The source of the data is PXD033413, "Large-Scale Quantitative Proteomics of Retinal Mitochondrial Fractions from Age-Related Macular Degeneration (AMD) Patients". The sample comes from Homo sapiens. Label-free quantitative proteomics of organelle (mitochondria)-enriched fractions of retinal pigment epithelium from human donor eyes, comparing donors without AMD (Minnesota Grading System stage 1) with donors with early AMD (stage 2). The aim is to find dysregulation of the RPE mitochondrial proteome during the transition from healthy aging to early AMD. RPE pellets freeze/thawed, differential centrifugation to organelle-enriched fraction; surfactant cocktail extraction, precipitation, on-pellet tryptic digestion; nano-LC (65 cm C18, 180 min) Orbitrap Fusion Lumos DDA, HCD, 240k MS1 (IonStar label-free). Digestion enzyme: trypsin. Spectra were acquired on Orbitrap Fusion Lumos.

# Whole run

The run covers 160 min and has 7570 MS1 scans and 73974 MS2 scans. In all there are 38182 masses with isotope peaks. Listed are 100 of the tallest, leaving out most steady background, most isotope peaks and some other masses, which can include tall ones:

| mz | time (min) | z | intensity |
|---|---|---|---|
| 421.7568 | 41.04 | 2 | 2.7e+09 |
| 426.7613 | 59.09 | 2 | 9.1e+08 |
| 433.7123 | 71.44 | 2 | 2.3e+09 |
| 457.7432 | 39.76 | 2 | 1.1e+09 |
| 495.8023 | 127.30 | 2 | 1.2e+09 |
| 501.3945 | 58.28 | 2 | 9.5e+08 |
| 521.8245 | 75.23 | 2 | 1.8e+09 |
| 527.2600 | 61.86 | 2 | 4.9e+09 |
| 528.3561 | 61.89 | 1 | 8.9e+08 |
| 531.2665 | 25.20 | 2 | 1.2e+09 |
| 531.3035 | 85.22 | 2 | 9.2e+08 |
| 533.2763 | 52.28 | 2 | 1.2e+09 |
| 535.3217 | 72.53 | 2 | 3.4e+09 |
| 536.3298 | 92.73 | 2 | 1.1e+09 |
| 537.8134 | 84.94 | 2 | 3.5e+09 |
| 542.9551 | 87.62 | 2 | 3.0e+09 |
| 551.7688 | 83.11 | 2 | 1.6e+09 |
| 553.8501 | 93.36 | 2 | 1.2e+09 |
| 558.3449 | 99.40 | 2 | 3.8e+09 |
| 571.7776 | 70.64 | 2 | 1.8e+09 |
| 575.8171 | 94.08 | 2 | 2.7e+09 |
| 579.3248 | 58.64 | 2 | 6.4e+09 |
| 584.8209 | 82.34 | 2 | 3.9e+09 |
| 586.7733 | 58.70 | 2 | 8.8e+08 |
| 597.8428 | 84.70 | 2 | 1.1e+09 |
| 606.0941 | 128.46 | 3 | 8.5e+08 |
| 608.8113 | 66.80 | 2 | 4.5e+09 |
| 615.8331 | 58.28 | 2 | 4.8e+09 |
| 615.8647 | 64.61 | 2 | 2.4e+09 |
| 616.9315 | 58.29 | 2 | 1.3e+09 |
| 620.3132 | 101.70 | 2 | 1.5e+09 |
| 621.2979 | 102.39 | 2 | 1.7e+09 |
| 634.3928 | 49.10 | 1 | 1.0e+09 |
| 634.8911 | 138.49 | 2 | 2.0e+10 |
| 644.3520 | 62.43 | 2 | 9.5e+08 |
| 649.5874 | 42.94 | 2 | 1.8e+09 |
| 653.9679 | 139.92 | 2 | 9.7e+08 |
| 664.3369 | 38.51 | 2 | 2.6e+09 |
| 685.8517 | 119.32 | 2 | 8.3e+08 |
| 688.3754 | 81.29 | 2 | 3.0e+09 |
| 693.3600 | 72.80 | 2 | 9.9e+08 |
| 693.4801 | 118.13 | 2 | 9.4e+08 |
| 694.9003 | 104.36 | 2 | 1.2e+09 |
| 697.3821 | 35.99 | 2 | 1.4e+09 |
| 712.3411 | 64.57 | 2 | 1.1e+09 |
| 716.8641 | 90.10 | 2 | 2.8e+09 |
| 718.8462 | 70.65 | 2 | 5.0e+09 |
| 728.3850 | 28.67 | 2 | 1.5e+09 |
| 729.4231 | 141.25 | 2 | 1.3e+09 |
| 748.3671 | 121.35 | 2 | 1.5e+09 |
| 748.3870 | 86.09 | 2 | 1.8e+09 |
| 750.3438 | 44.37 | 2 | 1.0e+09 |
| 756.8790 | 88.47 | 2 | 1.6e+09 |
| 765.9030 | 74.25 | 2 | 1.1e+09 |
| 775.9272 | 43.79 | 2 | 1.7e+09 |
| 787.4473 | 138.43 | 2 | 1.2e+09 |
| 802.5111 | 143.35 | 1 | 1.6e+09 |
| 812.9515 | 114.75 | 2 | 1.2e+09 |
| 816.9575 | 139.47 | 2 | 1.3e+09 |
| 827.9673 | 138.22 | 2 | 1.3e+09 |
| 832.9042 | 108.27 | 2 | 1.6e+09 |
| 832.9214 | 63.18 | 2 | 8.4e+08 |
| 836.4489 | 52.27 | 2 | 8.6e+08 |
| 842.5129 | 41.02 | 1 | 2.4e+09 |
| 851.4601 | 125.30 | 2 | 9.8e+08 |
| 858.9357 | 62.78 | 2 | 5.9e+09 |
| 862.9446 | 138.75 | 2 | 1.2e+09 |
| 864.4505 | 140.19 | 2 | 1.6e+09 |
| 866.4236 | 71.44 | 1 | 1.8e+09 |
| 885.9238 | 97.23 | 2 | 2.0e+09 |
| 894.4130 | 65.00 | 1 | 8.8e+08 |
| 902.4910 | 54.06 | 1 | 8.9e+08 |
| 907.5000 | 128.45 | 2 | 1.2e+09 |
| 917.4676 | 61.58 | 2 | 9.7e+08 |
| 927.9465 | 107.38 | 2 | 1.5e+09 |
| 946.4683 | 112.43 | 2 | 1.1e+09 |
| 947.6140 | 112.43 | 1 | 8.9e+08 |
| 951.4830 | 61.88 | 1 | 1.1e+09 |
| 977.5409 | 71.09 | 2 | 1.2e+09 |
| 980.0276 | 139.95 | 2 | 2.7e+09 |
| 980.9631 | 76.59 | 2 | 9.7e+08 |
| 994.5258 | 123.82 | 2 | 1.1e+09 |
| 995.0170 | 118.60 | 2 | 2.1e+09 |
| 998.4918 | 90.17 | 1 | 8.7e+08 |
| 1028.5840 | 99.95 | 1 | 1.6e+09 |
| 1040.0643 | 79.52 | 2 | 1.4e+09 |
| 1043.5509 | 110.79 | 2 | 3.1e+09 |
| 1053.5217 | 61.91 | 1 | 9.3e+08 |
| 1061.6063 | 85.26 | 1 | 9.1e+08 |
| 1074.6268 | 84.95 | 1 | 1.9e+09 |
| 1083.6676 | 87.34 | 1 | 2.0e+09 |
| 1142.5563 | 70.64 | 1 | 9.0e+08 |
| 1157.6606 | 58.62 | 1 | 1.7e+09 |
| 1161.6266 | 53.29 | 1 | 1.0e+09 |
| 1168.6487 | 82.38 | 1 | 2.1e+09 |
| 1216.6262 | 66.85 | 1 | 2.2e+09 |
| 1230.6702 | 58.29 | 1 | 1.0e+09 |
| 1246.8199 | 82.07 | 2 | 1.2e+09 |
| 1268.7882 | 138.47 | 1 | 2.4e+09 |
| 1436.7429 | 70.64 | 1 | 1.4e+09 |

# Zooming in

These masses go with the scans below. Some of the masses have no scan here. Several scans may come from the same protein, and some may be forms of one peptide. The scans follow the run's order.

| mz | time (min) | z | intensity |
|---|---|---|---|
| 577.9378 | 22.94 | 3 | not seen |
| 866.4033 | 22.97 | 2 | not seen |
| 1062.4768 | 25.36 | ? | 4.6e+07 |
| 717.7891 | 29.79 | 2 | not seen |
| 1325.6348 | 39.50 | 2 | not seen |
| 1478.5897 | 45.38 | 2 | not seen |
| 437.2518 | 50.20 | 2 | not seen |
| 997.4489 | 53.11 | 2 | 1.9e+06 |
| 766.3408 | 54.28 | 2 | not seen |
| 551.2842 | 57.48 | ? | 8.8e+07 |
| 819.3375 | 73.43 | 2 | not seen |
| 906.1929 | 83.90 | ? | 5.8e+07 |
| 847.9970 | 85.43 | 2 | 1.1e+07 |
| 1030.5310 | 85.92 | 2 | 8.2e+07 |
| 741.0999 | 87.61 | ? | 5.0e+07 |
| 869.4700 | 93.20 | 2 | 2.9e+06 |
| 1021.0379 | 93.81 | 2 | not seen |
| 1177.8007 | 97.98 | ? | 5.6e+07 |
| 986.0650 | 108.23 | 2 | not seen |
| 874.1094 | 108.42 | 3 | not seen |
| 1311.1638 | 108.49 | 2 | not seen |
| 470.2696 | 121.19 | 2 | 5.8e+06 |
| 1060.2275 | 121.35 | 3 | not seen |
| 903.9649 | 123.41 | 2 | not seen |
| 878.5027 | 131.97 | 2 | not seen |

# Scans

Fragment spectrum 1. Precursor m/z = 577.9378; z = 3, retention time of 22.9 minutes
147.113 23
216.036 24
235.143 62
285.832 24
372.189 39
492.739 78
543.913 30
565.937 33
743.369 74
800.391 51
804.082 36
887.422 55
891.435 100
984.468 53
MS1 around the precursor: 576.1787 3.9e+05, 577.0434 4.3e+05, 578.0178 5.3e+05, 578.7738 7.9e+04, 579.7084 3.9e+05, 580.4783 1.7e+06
Call: HPSHSTTPSGPGDEVAR, 90%
Source protein: Arfaptin-2 (ARFIP2, P53365)
Peak assignments:
372.189 → y7++
492.739 → y10++
743.369 → y7
800.391 → y8
887.422 → y9
984.468 → y10

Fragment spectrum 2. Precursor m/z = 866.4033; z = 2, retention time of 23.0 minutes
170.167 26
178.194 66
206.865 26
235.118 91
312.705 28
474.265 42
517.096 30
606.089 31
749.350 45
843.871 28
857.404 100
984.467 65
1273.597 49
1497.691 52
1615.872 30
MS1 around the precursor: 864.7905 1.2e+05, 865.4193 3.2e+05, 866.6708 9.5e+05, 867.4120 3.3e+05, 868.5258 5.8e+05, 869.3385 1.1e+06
Call: HPSHSTTPSGPGDEVAR, 90%
Source protein: Arfaptin-2 (ARFIP2, P53365)
Peak assignments:
235.118 → b2
474.265 → y4
749.350 → y15++
857.404 → precursor-H2O++
984.467 → y10
1273.597 → y13
1497.691 → y15

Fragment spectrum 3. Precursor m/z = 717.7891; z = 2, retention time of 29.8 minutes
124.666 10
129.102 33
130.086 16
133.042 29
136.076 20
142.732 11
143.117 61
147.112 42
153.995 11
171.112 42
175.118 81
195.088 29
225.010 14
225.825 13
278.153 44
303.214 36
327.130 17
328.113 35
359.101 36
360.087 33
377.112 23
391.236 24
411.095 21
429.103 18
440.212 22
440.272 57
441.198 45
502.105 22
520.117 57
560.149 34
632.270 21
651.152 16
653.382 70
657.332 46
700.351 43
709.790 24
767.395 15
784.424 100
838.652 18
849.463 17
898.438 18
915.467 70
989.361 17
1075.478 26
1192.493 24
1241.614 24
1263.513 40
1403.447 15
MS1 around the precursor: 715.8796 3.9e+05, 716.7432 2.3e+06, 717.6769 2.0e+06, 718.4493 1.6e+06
Call: C(pyrocam)DTC(cam)MMNVHKR, 70%
Source protein: Protein kinase C beta type (PRKCB, P05771), if the peptide is right
Peak assignments:
133.042 → C(cam) immonium
175.118 → y1
303.214 → y2
359.101 → int(DTC(cam)-H2O)
360.087 → b3
377.112 → int(DTC(cam))
440.272 → y3
502.105 → b4-H2O
520.117 → b4
651.152 → b5
653.382 → y5
767.395 → y6-NH3
784.424 → y6
898.438 → y7-NH3
915.467 → y7
1075.478 → y8

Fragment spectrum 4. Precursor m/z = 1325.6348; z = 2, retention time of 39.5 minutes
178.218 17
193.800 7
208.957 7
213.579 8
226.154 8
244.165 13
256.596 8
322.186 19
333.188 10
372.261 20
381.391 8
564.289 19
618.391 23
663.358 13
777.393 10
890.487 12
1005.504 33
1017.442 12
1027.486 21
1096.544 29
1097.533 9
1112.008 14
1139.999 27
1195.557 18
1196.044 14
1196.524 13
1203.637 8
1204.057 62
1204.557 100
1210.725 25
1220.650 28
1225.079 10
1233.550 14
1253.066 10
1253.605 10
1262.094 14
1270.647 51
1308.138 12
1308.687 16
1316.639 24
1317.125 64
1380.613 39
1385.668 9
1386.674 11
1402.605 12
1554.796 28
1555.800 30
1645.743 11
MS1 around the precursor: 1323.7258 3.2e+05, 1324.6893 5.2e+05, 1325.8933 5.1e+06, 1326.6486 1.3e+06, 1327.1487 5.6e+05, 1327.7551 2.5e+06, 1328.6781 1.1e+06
Call: LAHGGQVNLDMEDHRDEDFVKPK, 99%
Source protein: NSFL1 cofactor p47 (NSFL1C, Q9UNZ2)
Peak assignments:
226.154 → y2-H2O
244.165 → y2
322.186 → b3
372.261 → y3
564.289 → b6
618.391 → y5
663.358 → b7
777.393 → b8
890.487 → b9
1005.504 → b10
1139.999 → b20++
1195.557 → b21-NH3++
1204.057 → b21++
1204.557 → b21++ isotope
1225.079 → y21-NH3++
1233.550 → y21++
1253.605 → y10-NH3
1270.647 → y10
1316.639 → precursor-H2O++
1317.125 → precursor-NH3++
1380.613 → b13
1385.668 → y11
1386.674 → y11 isotope
1645.743 → y13

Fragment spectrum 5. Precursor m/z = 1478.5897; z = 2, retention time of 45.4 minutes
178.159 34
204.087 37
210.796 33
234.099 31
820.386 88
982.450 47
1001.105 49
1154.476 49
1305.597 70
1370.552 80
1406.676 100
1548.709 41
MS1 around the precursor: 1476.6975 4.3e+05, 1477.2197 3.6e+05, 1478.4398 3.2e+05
Call: SSSSASSEASETC(cam)QSVSEC(cam)SSPTSDWSK as its M+1 isotope, 60%
Source protein: Protein MTSS 2 (MTSS2, Q765P7), if the peptide is right
Peak assignments:
820.386 → y7
1154.476 → y10
1370.552 → y12

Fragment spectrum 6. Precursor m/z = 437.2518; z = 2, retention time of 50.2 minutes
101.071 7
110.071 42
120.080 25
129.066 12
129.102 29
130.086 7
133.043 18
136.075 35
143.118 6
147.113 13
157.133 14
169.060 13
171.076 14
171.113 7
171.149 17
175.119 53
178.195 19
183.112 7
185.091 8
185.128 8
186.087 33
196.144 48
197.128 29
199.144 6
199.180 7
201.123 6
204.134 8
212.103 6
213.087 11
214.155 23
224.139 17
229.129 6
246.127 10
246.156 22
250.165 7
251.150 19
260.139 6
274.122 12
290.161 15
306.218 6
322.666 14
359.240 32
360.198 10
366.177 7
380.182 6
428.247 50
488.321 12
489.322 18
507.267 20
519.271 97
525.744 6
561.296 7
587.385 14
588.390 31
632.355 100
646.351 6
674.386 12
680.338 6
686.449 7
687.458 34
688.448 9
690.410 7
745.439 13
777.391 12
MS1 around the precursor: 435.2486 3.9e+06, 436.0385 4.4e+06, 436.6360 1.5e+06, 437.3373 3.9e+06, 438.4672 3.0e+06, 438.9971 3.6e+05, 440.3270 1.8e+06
Call: QLLC(cam)IAR, 85% / QLLC(cam)LAR, 15%
Leucine and isoleucine cannot be told apart here.
Source protein: ATP-binding cassette sub-family C member 5 (ABCC5, O15440) (or a close relative)
Peak assignments (first sequence):
101.071 → a1
133.043 → C(cam) immonium
175.119 → y1
214.155 → a2
224.139 → b2-H2O
229.129 → y2-NH3
246.156 → y2
260.139 → y4++
359.240 → y3
428.247 → precursor-H2O++
519.271 → y4
632.355 → y5
745.439 → y6

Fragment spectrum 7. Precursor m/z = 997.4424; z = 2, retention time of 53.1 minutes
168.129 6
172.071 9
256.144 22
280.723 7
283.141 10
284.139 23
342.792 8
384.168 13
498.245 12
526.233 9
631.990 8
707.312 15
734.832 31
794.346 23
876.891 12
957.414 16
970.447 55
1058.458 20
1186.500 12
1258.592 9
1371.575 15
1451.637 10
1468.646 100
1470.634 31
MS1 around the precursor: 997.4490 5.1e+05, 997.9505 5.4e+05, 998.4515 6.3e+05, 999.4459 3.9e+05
Call: GGGAPWPGGAQTYSPSSTC(cam)R, 90%
Source protein: Protein MTSS 2 (MTSS2, Q765P7)
Peak assignments:
172.071 → b3
256.144 → int(PW-CO)
283.141 → int(GGAP)
284.139 → int(PW)
498.245 → a6
526.233 → b6
707.312 → y6
734.832 → y14++
794.346 → y7
957.414 → y8
1058.458 → y9
1186.500 → y10
1371.575 → y13
1451.637 → y14-NH3
1468.646 → y14

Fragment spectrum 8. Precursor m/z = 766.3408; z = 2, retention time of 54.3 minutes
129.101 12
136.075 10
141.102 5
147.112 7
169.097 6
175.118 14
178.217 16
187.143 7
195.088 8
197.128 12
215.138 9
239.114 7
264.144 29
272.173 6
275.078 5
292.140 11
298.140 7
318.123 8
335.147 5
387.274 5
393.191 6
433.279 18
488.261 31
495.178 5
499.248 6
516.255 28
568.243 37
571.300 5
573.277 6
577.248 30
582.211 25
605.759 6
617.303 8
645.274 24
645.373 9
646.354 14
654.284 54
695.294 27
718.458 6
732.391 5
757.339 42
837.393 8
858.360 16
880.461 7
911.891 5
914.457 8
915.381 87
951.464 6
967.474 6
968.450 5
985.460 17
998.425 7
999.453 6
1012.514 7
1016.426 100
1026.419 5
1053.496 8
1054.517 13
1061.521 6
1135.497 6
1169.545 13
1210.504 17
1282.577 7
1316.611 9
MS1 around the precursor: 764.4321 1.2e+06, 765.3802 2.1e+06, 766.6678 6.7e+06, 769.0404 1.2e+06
Call: (pyro)-ELPGHTGYLSC(cam)C(cam)R, 70%
Source protein: Guanine nucleotide-binding protein G(I)/G(S)/G(T) subunit beta-2 (GNB2, P62879) (or a close relative), if the peptide is right
Peak assignments:
136.075 → Y immonium
175.118 → y1
195.088 → int(GH)
197.128 → a2
239.114 → int(HT)
292.140 → int(PGH)
318.123 → y2-NH3
335.147 → y2
488.261 → a5
495.178 → y3
516.255 → b5
568.243 → y9-H2O++
577.248 → y9++
582.211 → y4
605.759 → y10++
617.303 → b6
645.274 → y11-H2O++
654.284 → y11++
695.294 → y5
757.339 → precursor-H2O++
837.393 → b8
858.360 → y6
915.381 → y7
998.425 → y8-H2O
1016.426 → y8
1210.504 → y10

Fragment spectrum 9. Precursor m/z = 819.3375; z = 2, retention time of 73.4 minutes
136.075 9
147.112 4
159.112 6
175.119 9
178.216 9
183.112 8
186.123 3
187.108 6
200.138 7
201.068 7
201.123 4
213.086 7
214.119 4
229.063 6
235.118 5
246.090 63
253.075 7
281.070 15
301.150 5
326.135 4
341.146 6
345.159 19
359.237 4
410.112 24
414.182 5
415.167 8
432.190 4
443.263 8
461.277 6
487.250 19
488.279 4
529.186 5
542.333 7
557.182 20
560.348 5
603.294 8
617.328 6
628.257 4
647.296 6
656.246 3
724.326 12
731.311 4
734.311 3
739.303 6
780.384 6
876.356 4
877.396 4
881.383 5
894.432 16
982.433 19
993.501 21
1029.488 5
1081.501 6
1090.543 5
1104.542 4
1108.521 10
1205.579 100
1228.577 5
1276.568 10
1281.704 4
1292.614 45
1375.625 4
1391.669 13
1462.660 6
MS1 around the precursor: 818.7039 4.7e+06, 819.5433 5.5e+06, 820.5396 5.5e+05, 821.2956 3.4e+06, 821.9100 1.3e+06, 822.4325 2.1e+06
Call: C(pyrocam)HEFVTFSC(cam)PGADK, 75%
Source protein: Protein kinase C beta type (PRKCB, P05771) (or a close relative), if the peptide is right
Peak assignments:
147.112 → y1
253.075 → a2
281.070 → b2
410.112 → b3
432.190 → y8-H2O++
487.250 → y5
529.186 → a4
557.182 → b4
628.257 → a5
656.246 → b5
734.311 → y7
881.383 → y8
982.433 → y9
1081.501 → y10
1228.577 → y11

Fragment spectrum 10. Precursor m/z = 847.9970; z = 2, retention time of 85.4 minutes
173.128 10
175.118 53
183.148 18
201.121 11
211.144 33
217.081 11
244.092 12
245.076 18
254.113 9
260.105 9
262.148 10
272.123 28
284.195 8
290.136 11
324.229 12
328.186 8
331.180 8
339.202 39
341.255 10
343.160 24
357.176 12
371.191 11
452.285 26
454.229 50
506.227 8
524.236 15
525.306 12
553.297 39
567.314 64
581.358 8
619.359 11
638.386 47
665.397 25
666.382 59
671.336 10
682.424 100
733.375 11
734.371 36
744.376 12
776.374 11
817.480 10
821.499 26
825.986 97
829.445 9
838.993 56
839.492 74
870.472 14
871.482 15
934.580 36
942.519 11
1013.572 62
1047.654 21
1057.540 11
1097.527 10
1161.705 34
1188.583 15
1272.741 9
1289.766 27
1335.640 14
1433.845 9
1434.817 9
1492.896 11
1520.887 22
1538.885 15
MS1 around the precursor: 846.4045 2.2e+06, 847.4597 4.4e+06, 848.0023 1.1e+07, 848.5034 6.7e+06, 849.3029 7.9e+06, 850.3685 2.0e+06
Call: TSTVQNLLRPPIISR, 90%
Source protein: Retinoschisin (RS1, O15537)
Peak assignments:
173.128 → int(TV-CO)
175.118 → y1
183.148 → int(PI-CO)
201.121 → int(TV)
211.144 → int(PI)
262.148 → y2
272.123 → b3-H2O
290.136 → b3
324.229 → int(PII)
371.191 → b4-H2O
581.358 → y10-NH3++
665.397 → y6-NH3
682.424 → y6
744.376 → b7
821.499 → y7-NH3
838.993 → precursor-H2O++
839.492 → precursor-NH3++
934.580 → y8-NH3
1013.572 → b9
1047.654 → y9-NH3
1161.705 → y10-NH3
1289.766 → y11-NH3
1433.845 → b13
1520.887 → b14

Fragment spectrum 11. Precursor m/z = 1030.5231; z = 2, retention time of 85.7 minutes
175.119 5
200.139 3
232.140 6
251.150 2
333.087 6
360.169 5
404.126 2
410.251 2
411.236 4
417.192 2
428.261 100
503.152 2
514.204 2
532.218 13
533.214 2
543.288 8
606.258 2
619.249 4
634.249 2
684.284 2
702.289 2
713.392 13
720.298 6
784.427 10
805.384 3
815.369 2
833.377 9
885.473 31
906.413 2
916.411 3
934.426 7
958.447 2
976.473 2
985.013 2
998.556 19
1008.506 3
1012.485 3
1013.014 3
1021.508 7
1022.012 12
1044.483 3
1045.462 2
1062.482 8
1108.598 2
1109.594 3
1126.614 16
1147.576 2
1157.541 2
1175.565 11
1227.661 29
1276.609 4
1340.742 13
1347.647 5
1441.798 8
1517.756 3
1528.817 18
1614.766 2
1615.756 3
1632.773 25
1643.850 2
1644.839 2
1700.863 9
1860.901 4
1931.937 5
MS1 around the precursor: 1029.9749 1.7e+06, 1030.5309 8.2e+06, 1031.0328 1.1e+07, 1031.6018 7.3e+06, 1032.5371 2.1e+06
Call: KAC(cam)GDSTLTQITAGLDPVGR, 99%
Source protein: Guanine nucleotide-binding protein G(I)/G(S)/G(T) subunit beta-2 (GNB2, P62879)
Peak assignments:
175.119 → y1
200.139 → b2
232.140 → y2
333.087 → int(C(cam)GD)
360.169 → b3
410.251 → y4-H2O
411.236 → y4-NH3
417.192 → b4
428.261 → y4
514.204 → b5-H2O
532.218 → b5
543.288 → y5
619.249 → b6
702.289 → b7-H2O
713.392 → y7
720.298 → b7
784.427 → y8
805.384 → a8
815.369 → b8-H2O
833.377 → b8
885.473 → y9
916.411 → b9-H2O
934.426 → b9
998.556 → y10
1021.508 → precursor-H2O++
1022.012 → precursor-NH3++
1044.483 → b10-H2O
1045.462 → b10-NH3
1062.482 → b10
1108.598 → y11-H2O
1109.594 → y11-NH3
1126.614 → y11
1147.576 → a11
1157.541 → b11-H2O
1175.565 → b11
1227.661 → y12
1276.609 → b12
1340.742 → y13
1347.647 → b13
1441.798 → y14
1517.756 → b15
1528.817 → y15
1614.766 → b16-H2O
1615.756 → b16-NH3
1632.773 → b16
1643.850 → y16
1700.863 → y17
1860.901 → y18
1931.937 → y19

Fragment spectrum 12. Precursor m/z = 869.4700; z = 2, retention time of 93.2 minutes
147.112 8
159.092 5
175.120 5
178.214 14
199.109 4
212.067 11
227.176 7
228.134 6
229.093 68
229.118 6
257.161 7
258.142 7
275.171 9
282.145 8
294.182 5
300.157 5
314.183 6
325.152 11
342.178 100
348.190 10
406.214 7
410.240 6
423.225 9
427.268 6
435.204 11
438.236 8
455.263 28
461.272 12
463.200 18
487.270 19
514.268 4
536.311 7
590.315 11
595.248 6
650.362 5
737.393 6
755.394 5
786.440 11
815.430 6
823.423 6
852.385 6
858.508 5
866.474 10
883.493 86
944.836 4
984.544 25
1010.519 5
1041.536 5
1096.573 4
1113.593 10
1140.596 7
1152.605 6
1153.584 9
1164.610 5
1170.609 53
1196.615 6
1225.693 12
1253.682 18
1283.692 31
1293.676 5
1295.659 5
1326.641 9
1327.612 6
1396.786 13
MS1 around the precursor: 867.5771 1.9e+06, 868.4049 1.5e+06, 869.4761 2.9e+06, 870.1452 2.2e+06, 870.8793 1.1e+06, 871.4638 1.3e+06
Call: NNLLLGETPPVEINSK, 99%
Source protein: ATP-binding cassette sub-family C member 5 (ABCC5, O15440)
Peak assignments:
147.112 → y1
199.109 → int(TP)
212.067 → b2-NH3
227.176 → int(LL)
228.134 → int(NL)
229.093 → b2
229.118 → int(VE)
282.145 → int(LGE-H2O)
294.182 → int(PPV)
300.157 → int(LGE)
314.183 → a3
325.152 → b3-NH3
342.178 → b3
348.190 → y3
423.225 → int(PPVE)
427.268 → a4
438.236 → b4-NH3
455.263 → b4
461.272 → y4
536.311 → int(PPVEI)
590.315 → y5
737.393 → b7-NH3
786.440 → y7
866.474 → y8-NH3
883.493 → y8
984.544 → y9
1096.573 → y10-NH3
1113.593 → y10
1152.605 → y11-H2O
1153.584 → y11-NH3
1170.609 → y11
1283.692 → y12
1396.786 → y13

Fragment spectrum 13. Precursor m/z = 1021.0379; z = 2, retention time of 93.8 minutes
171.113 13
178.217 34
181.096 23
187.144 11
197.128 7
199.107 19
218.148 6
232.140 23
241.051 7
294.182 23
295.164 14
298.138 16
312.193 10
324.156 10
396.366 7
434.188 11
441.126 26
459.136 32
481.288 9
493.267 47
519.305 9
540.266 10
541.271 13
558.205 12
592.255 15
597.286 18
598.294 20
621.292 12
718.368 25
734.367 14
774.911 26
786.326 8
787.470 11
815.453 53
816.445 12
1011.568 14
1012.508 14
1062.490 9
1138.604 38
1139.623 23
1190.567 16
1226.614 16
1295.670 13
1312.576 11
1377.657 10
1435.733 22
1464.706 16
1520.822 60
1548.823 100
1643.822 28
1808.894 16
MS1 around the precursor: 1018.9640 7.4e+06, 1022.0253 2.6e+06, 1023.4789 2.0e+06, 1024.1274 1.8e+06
Call: RPPPAPAQPPEPEALPTIY, 90%
Source protein: Galactosylgalactosylxylosylprotein 3-beta-glucuronosyltransferase 3 (B3GAT3, O94766)
Peak assignments:
294.182 → int(LPT-H2O)
295.164 → y2
298.138 → int(PEA)
312.193 → int(LPT)
324.156 → int(PPE)
493.267 → y4
519.305 → b5
621.292 → int(PPEPEA)
718.368 → b14++
774.911 → b15++
815.453 → b8
1138.604 → b11
1226.614 → y11
1435.733 → b14
1520.822 → a15
1548.823 → b15

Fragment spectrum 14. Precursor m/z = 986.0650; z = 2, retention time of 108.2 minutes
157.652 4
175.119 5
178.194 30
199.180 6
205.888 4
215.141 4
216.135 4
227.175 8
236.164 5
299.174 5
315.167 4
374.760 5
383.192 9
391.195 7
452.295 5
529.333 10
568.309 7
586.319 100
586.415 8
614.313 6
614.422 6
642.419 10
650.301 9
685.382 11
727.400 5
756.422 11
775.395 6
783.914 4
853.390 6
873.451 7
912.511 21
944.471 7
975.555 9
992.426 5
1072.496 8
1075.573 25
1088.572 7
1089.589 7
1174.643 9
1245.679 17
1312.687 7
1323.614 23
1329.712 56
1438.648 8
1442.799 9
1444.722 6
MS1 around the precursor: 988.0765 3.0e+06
Call: SKLSIIPQEPVLFSGTVR, 90%
Source protein: ATP-binding cassette sub-family C member 5 (ABCC5, O15440)
Peak assignments:
175.119 → y1
216.135 → b2
529.333 → b5
614.422 → a6
642.419 → b6
975.555 → y9
1312.687 → y12-NH3
1329.712 → y12
1442.799 → y13

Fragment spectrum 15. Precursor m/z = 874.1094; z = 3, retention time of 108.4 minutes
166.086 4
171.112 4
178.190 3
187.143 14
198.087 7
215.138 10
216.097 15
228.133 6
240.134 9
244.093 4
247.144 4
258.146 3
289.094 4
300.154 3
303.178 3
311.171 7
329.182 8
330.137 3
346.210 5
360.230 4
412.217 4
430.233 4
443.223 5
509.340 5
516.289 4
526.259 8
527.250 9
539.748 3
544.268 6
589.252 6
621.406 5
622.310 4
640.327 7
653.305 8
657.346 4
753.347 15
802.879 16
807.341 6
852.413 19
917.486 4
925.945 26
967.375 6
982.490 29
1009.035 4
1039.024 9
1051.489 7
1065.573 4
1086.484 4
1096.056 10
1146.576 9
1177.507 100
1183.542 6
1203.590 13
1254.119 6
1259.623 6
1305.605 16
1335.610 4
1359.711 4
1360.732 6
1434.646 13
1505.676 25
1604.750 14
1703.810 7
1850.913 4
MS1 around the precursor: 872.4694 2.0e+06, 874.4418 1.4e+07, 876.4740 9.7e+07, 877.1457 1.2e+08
Call: LTNTNLLFVVAEKPLC(cam)SQC(cam)EAGR, 99%
Source protein: Voltage-dependent calcium channel subunit alpha-2/delta-2 (CACNA2D2, Q9NY47)
Peak assignments:
171.112 → int(VA)
187.143 → a2
198.087 → int(TN-H2O)
215.138 → b2
216.097 → int(TN)
228.133 → int(NL)
240.134 → int(EK-H2O)
247.144 → int(FV)
258.146 → int(EK)
289.094 → int(QC(cam))
300.154 → int(VAE)
303.178 → y3
311.171 → b3-H2O
329.182 → b3
346.210 → int(FVV)
360.230 → int(LFV)
412.217 → b4-H2O
430.233 → b4
443.223 → int(NTNL)
526.259 → b5-H2O
527.250 → b5-NH3
544.268 → b5
589.252 → y10++
640.327 → b6-NH3
653.305 → y11++
657.346 → b6
753.347 → y13++
802.879 → y14++
807.341 → y7
852.413 → y15++
925.945 → y16++
967.375 → y8
982.490 → y17++
1039.024 → y18++
1096.056 → y19++
1146.576 → y20++
1177.507 → y10
1203.590 → y21++
1254.119 → y22++
1305.605 → y11
1434.646 → y12
1505.676 → y13
1604.750 → y14
1703.810 → y15
1850.913 → y16

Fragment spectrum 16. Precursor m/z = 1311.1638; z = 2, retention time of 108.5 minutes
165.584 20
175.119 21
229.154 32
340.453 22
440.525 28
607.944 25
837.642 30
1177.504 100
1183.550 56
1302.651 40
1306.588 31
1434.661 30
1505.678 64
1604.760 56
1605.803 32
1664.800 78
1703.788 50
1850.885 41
Call: LTNTNLLFVVAEKPLC(cam)SQC(cam)EAGR as its M+1 isotope, 90%
Source protein: Voltage-dependent calcium channel subunit alpha-2/delta-2 (CACNA2D2, Q9NY47)
Peak assignments:
175.119 → y1
1177.504 → y10
1434.661 → y12
1505.678 → y13
1604.760 → y14
1850.885 → y16

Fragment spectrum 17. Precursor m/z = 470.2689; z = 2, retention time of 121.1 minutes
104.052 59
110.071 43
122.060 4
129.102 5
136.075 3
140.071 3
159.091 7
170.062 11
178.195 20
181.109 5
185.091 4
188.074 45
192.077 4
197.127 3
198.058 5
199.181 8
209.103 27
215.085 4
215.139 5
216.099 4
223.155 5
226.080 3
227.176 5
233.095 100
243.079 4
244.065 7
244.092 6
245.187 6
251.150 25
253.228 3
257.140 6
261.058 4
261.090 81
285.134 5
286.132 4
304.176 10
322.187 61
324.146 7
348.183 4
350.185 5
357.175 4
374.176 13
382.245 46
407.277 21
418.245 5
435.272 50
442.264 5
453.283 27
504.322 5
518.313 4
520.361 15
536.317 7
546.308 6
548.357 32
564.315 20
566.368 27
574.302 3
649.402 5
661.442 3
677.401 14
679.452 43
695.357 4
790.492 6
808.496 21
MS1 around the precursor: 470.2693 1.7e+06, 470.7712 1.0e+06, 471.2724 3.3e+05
Call: EMLKYKK, 35% / MELKYKK, 15%
The peaks leave doubt about the order of one residue pair.
Source protein: 3'-5' RNA helicase YTHDC2 (YTHDC2, Q9H6S0), if the peptide is right
Peak assignments (first sequence):
104.052 → M immonium
129.102 → y1-H2O
136.075 → Y immonium
233.095 → a2
243.079 → b2-H2O
261.090 → b2
374.176 → b3
548.357 → y4-H2O
566.368 → y4
679.452 → y5

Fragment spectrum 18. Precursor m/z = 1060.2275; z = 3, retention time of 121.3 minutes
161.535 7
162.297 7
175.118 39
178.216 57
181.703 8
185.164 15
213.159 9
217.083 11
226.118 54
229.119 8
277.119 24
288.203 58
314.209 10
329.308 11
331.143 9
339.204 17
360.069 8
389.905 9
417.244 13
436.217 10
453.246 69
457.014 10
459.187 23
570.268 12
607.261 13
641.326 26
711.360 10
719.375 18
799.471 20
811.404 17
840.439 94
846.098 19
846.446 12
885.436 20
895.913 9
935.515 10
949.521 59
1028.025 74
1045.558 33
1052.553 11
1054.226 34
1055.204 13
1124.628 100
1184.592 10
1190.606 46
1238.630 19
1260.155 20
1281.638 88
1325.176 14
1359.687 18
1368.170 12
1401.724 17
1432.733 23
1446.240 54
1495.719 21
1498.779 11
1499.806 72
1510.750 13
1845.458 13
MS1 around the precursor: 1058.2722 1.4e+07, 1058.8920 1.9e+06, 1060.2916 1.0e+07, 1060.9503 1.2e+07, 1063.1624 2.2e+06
Call: VLTLSERPLDFLDLERPPTTPQNEEIR, 99%
Source protein: Mitochondrial fission factor (MFF, Q9GZY8)
Peak assignments:
175.118 → y1
185.164 → a2
213.159 → b2
217.083 → int(SE)
226.118 → int(PQ)
229.119 → int(LD)
288.203 → y2
314.209 → b3
417.244 → y3
641.326 → y11++
719.375 → y12++
799.471 → b7
840.439 → y14++
885.436 → y7
949.521 → b16++
1028.025 → y17++
1054.226 → precursor-H2O+++
1124.628 → b10
1184.592 → y10
1190.606 → y20++
1281.638 → y11
1368.170 → y23-NH3++
1446.240 → b25++
1499.806 → b13

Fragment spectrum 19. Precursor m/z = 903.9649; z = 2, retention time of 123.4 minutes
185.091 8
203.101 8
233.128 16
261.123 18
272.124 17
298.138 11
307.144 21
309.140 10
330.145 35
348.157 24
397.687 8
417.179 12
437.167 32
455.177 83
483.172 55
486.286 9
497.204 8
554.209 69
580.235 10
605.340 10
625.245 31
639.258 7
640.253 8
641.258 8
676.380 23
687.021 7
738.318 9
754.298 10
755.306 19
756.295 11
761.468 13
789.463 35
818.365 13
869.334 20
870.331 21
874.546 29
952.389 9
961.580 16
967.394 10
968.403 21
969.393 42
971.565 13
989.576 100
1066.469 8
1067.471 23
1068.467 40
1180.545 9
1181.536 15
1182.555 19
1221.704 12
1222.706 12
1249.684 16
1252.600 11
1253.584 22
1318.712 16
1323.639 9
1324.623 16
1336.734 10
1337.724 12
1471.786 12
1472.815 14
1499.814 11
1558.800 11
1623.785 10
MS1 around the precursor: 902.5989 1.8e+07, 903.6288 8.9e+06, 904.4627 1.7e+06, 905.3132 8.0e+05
Call: RYTIAALLSPYSYSTT, 90%
Source protein: Transthyretin (TTR, P02766)
Peak assignments:
203.101 → y2-H2O
330.145 → int(SPY-H2O)
348.157 → int(SPY)
486.286 → b9-H2O++
605.340 → b5
676.380 → b6
761.468 → a7
789.463 → b7
818.365 → y7
961.580 → a9
971.565 → b9-H2O
989.576 → b9
1221.704 → a11
1222.706 → a11 isotope
1249.684 → b11
1318.712 → b12-H2O
1336.734 → b12
1499.814 → b13

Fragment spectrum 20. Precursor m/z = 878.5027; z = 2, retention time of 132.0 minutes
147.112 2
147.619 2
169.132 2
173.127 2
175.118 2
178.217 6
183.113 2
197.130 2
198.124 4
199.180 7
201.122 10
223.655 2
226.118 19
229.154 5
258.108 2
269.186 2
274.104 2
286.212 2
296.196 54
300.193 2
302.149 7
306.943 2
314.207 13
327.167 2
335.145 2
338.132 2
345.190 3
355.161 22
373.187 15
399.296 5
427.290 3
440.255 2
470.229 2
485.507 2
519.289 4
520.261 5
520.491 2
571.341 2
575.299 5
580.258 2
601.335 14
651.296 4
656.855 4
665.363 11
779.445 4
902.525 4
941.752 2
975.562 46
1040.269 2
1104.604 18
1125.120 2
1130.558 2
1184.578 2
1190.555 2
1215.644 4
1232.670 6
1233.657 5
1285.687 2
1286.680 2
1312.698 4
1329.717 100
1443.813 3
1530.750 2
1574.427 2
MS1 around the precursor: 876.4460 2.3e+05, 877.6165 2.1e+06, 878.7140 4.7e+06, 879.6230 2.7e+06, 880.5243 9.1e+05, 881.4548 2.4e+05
Against scan 14, this peptide measures about 215.12 Da lighter. The peaks in common include scan 14's y1, y9 and y12. Moved by the same mass: scan 14's b5 to 314.207 (b3 here), b6 to 427.290 (b4 here).
Call: LSIIPQEPVLFSGTVR, 99%
Source protein: ATP-binding cassette sub-family C member 5 (ABCC5, O15440)
Peak assignments:
169.132 → int(PV-CO)
173.127 → a2
175.118 → y1
183.113 → b2-H2O
197.130 → int(PV)
198.124 → int(PQ-CO)
201.122 → b2
226.118 → int(PQ)
258.108 → int(QE)
286.212 → a3
296.196 → b3-H2O
314.207 → b3
355.161 → int(PQE)
399.296 → a4
427.290 → b4
519.289 → y5
601.335 → int(PVLFSG)
656.855 → y12-NH3++
665.363 → y12++
779.445 → y7
975.562 → y9
1104.604 → y10
1215.644 → y11-NH3
1232.670 → y11
1312.698 → y12-NH3
1329.717 → y12

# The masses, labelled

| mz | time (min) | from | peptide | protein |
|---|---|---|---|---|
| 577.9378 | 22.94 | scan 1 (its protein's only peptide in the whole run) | HPSHSTTPSGPGDEVAR | ARFIP2 (rests on one peptide) |
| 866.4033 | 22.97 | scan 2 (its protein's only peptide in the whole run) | HPSHSTTPSGPGDEVAR | ARFIP2 (rests on one peptide) |
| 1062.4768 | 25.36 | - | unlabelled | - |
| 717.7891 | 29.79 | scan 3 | C(pyrocam)DTC(cam)MMNVHKR (uncertain) | PRKCB, if the peptide is right |
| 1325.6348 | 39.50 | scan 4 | LAHGGQVNLDMEDHRDEDFVKPK | NSFL1C |
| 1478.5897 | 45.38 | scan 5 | SSSSASSEASETC(cam)QSVSEC(cam)SSPTSDWSK as its M+1 isotope (uncertain) | MTSS2, if the peptide is right |
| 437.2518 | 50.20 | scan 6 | QLLC(cam)IAR | ABCC5 (or a close relative) |
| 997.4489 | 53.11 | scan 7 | GGGAPWPGGAQTYSPSSTC(cam)R | MTSS2 |
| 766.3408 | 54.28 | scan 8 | (pyro)-ELPGHTGYLSC(cam)C(cam)R (uncertain) | GNB2 (or a close relative), if the peptide is right |
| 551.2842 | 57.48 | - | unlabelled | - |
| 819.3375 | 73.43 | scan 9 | C(pyrocam)HEFVTFSC(cam)PGADK (uncertain) | PRKCB (or a close relative), if the peptide is right |
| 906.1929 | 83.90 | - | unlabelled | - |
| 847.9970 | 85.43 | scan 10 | TSTVQNLLRPPIISR | RS1 |
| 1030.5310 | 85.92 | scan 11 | KAC(cam)GDSTLTQITAGLDPVGR | GNB2 |
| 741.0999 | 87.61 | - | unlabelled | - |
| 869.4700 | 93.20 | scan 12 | NNLLLGETPPVEINSK | ABCC5 |
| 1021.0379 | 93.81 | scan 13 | RPPPAPAQPPEPEALPTIY | B3GAT3 |
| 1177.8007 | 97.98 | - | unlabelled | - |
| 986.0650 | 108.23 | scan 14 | SKLSIIPQEPVLFSGTVR | ABCC5 |
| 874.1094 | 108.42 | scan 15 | LTNTNLLFVVAEKPLC(cam)SQC(cam)EAGR | CACNA2D2 |
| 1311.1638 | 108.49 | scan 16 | LTNTNLLFVVAEKPLC(cam)SQC(cam)EAGR as its M+1 isotope | CACNA2D2 |
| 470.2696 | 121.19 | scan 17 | EMLKYKK (only a guess) | YTHDC2, if the peptide is right |
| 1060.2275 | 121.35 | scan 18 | VLTLSERPLDFLDLERPPTTPQNEEIR | MFF |
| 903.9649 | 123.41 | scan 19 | RYTIAALLSPYSYSTT | TTR |
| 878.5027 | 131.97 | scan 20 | LSIIPQEPVLFSGTVR | ABCC5 |

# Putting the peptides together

- Scans 6, 12, 14 and 20: 4 peptides of ATP-binding cassette sub-family C member 5 (ABCC5, O15440). These scans cover residues 782-797, 1268-1285 and 1336-1342 of its 1437 residues. 1 of the peptides could also come from a close relative.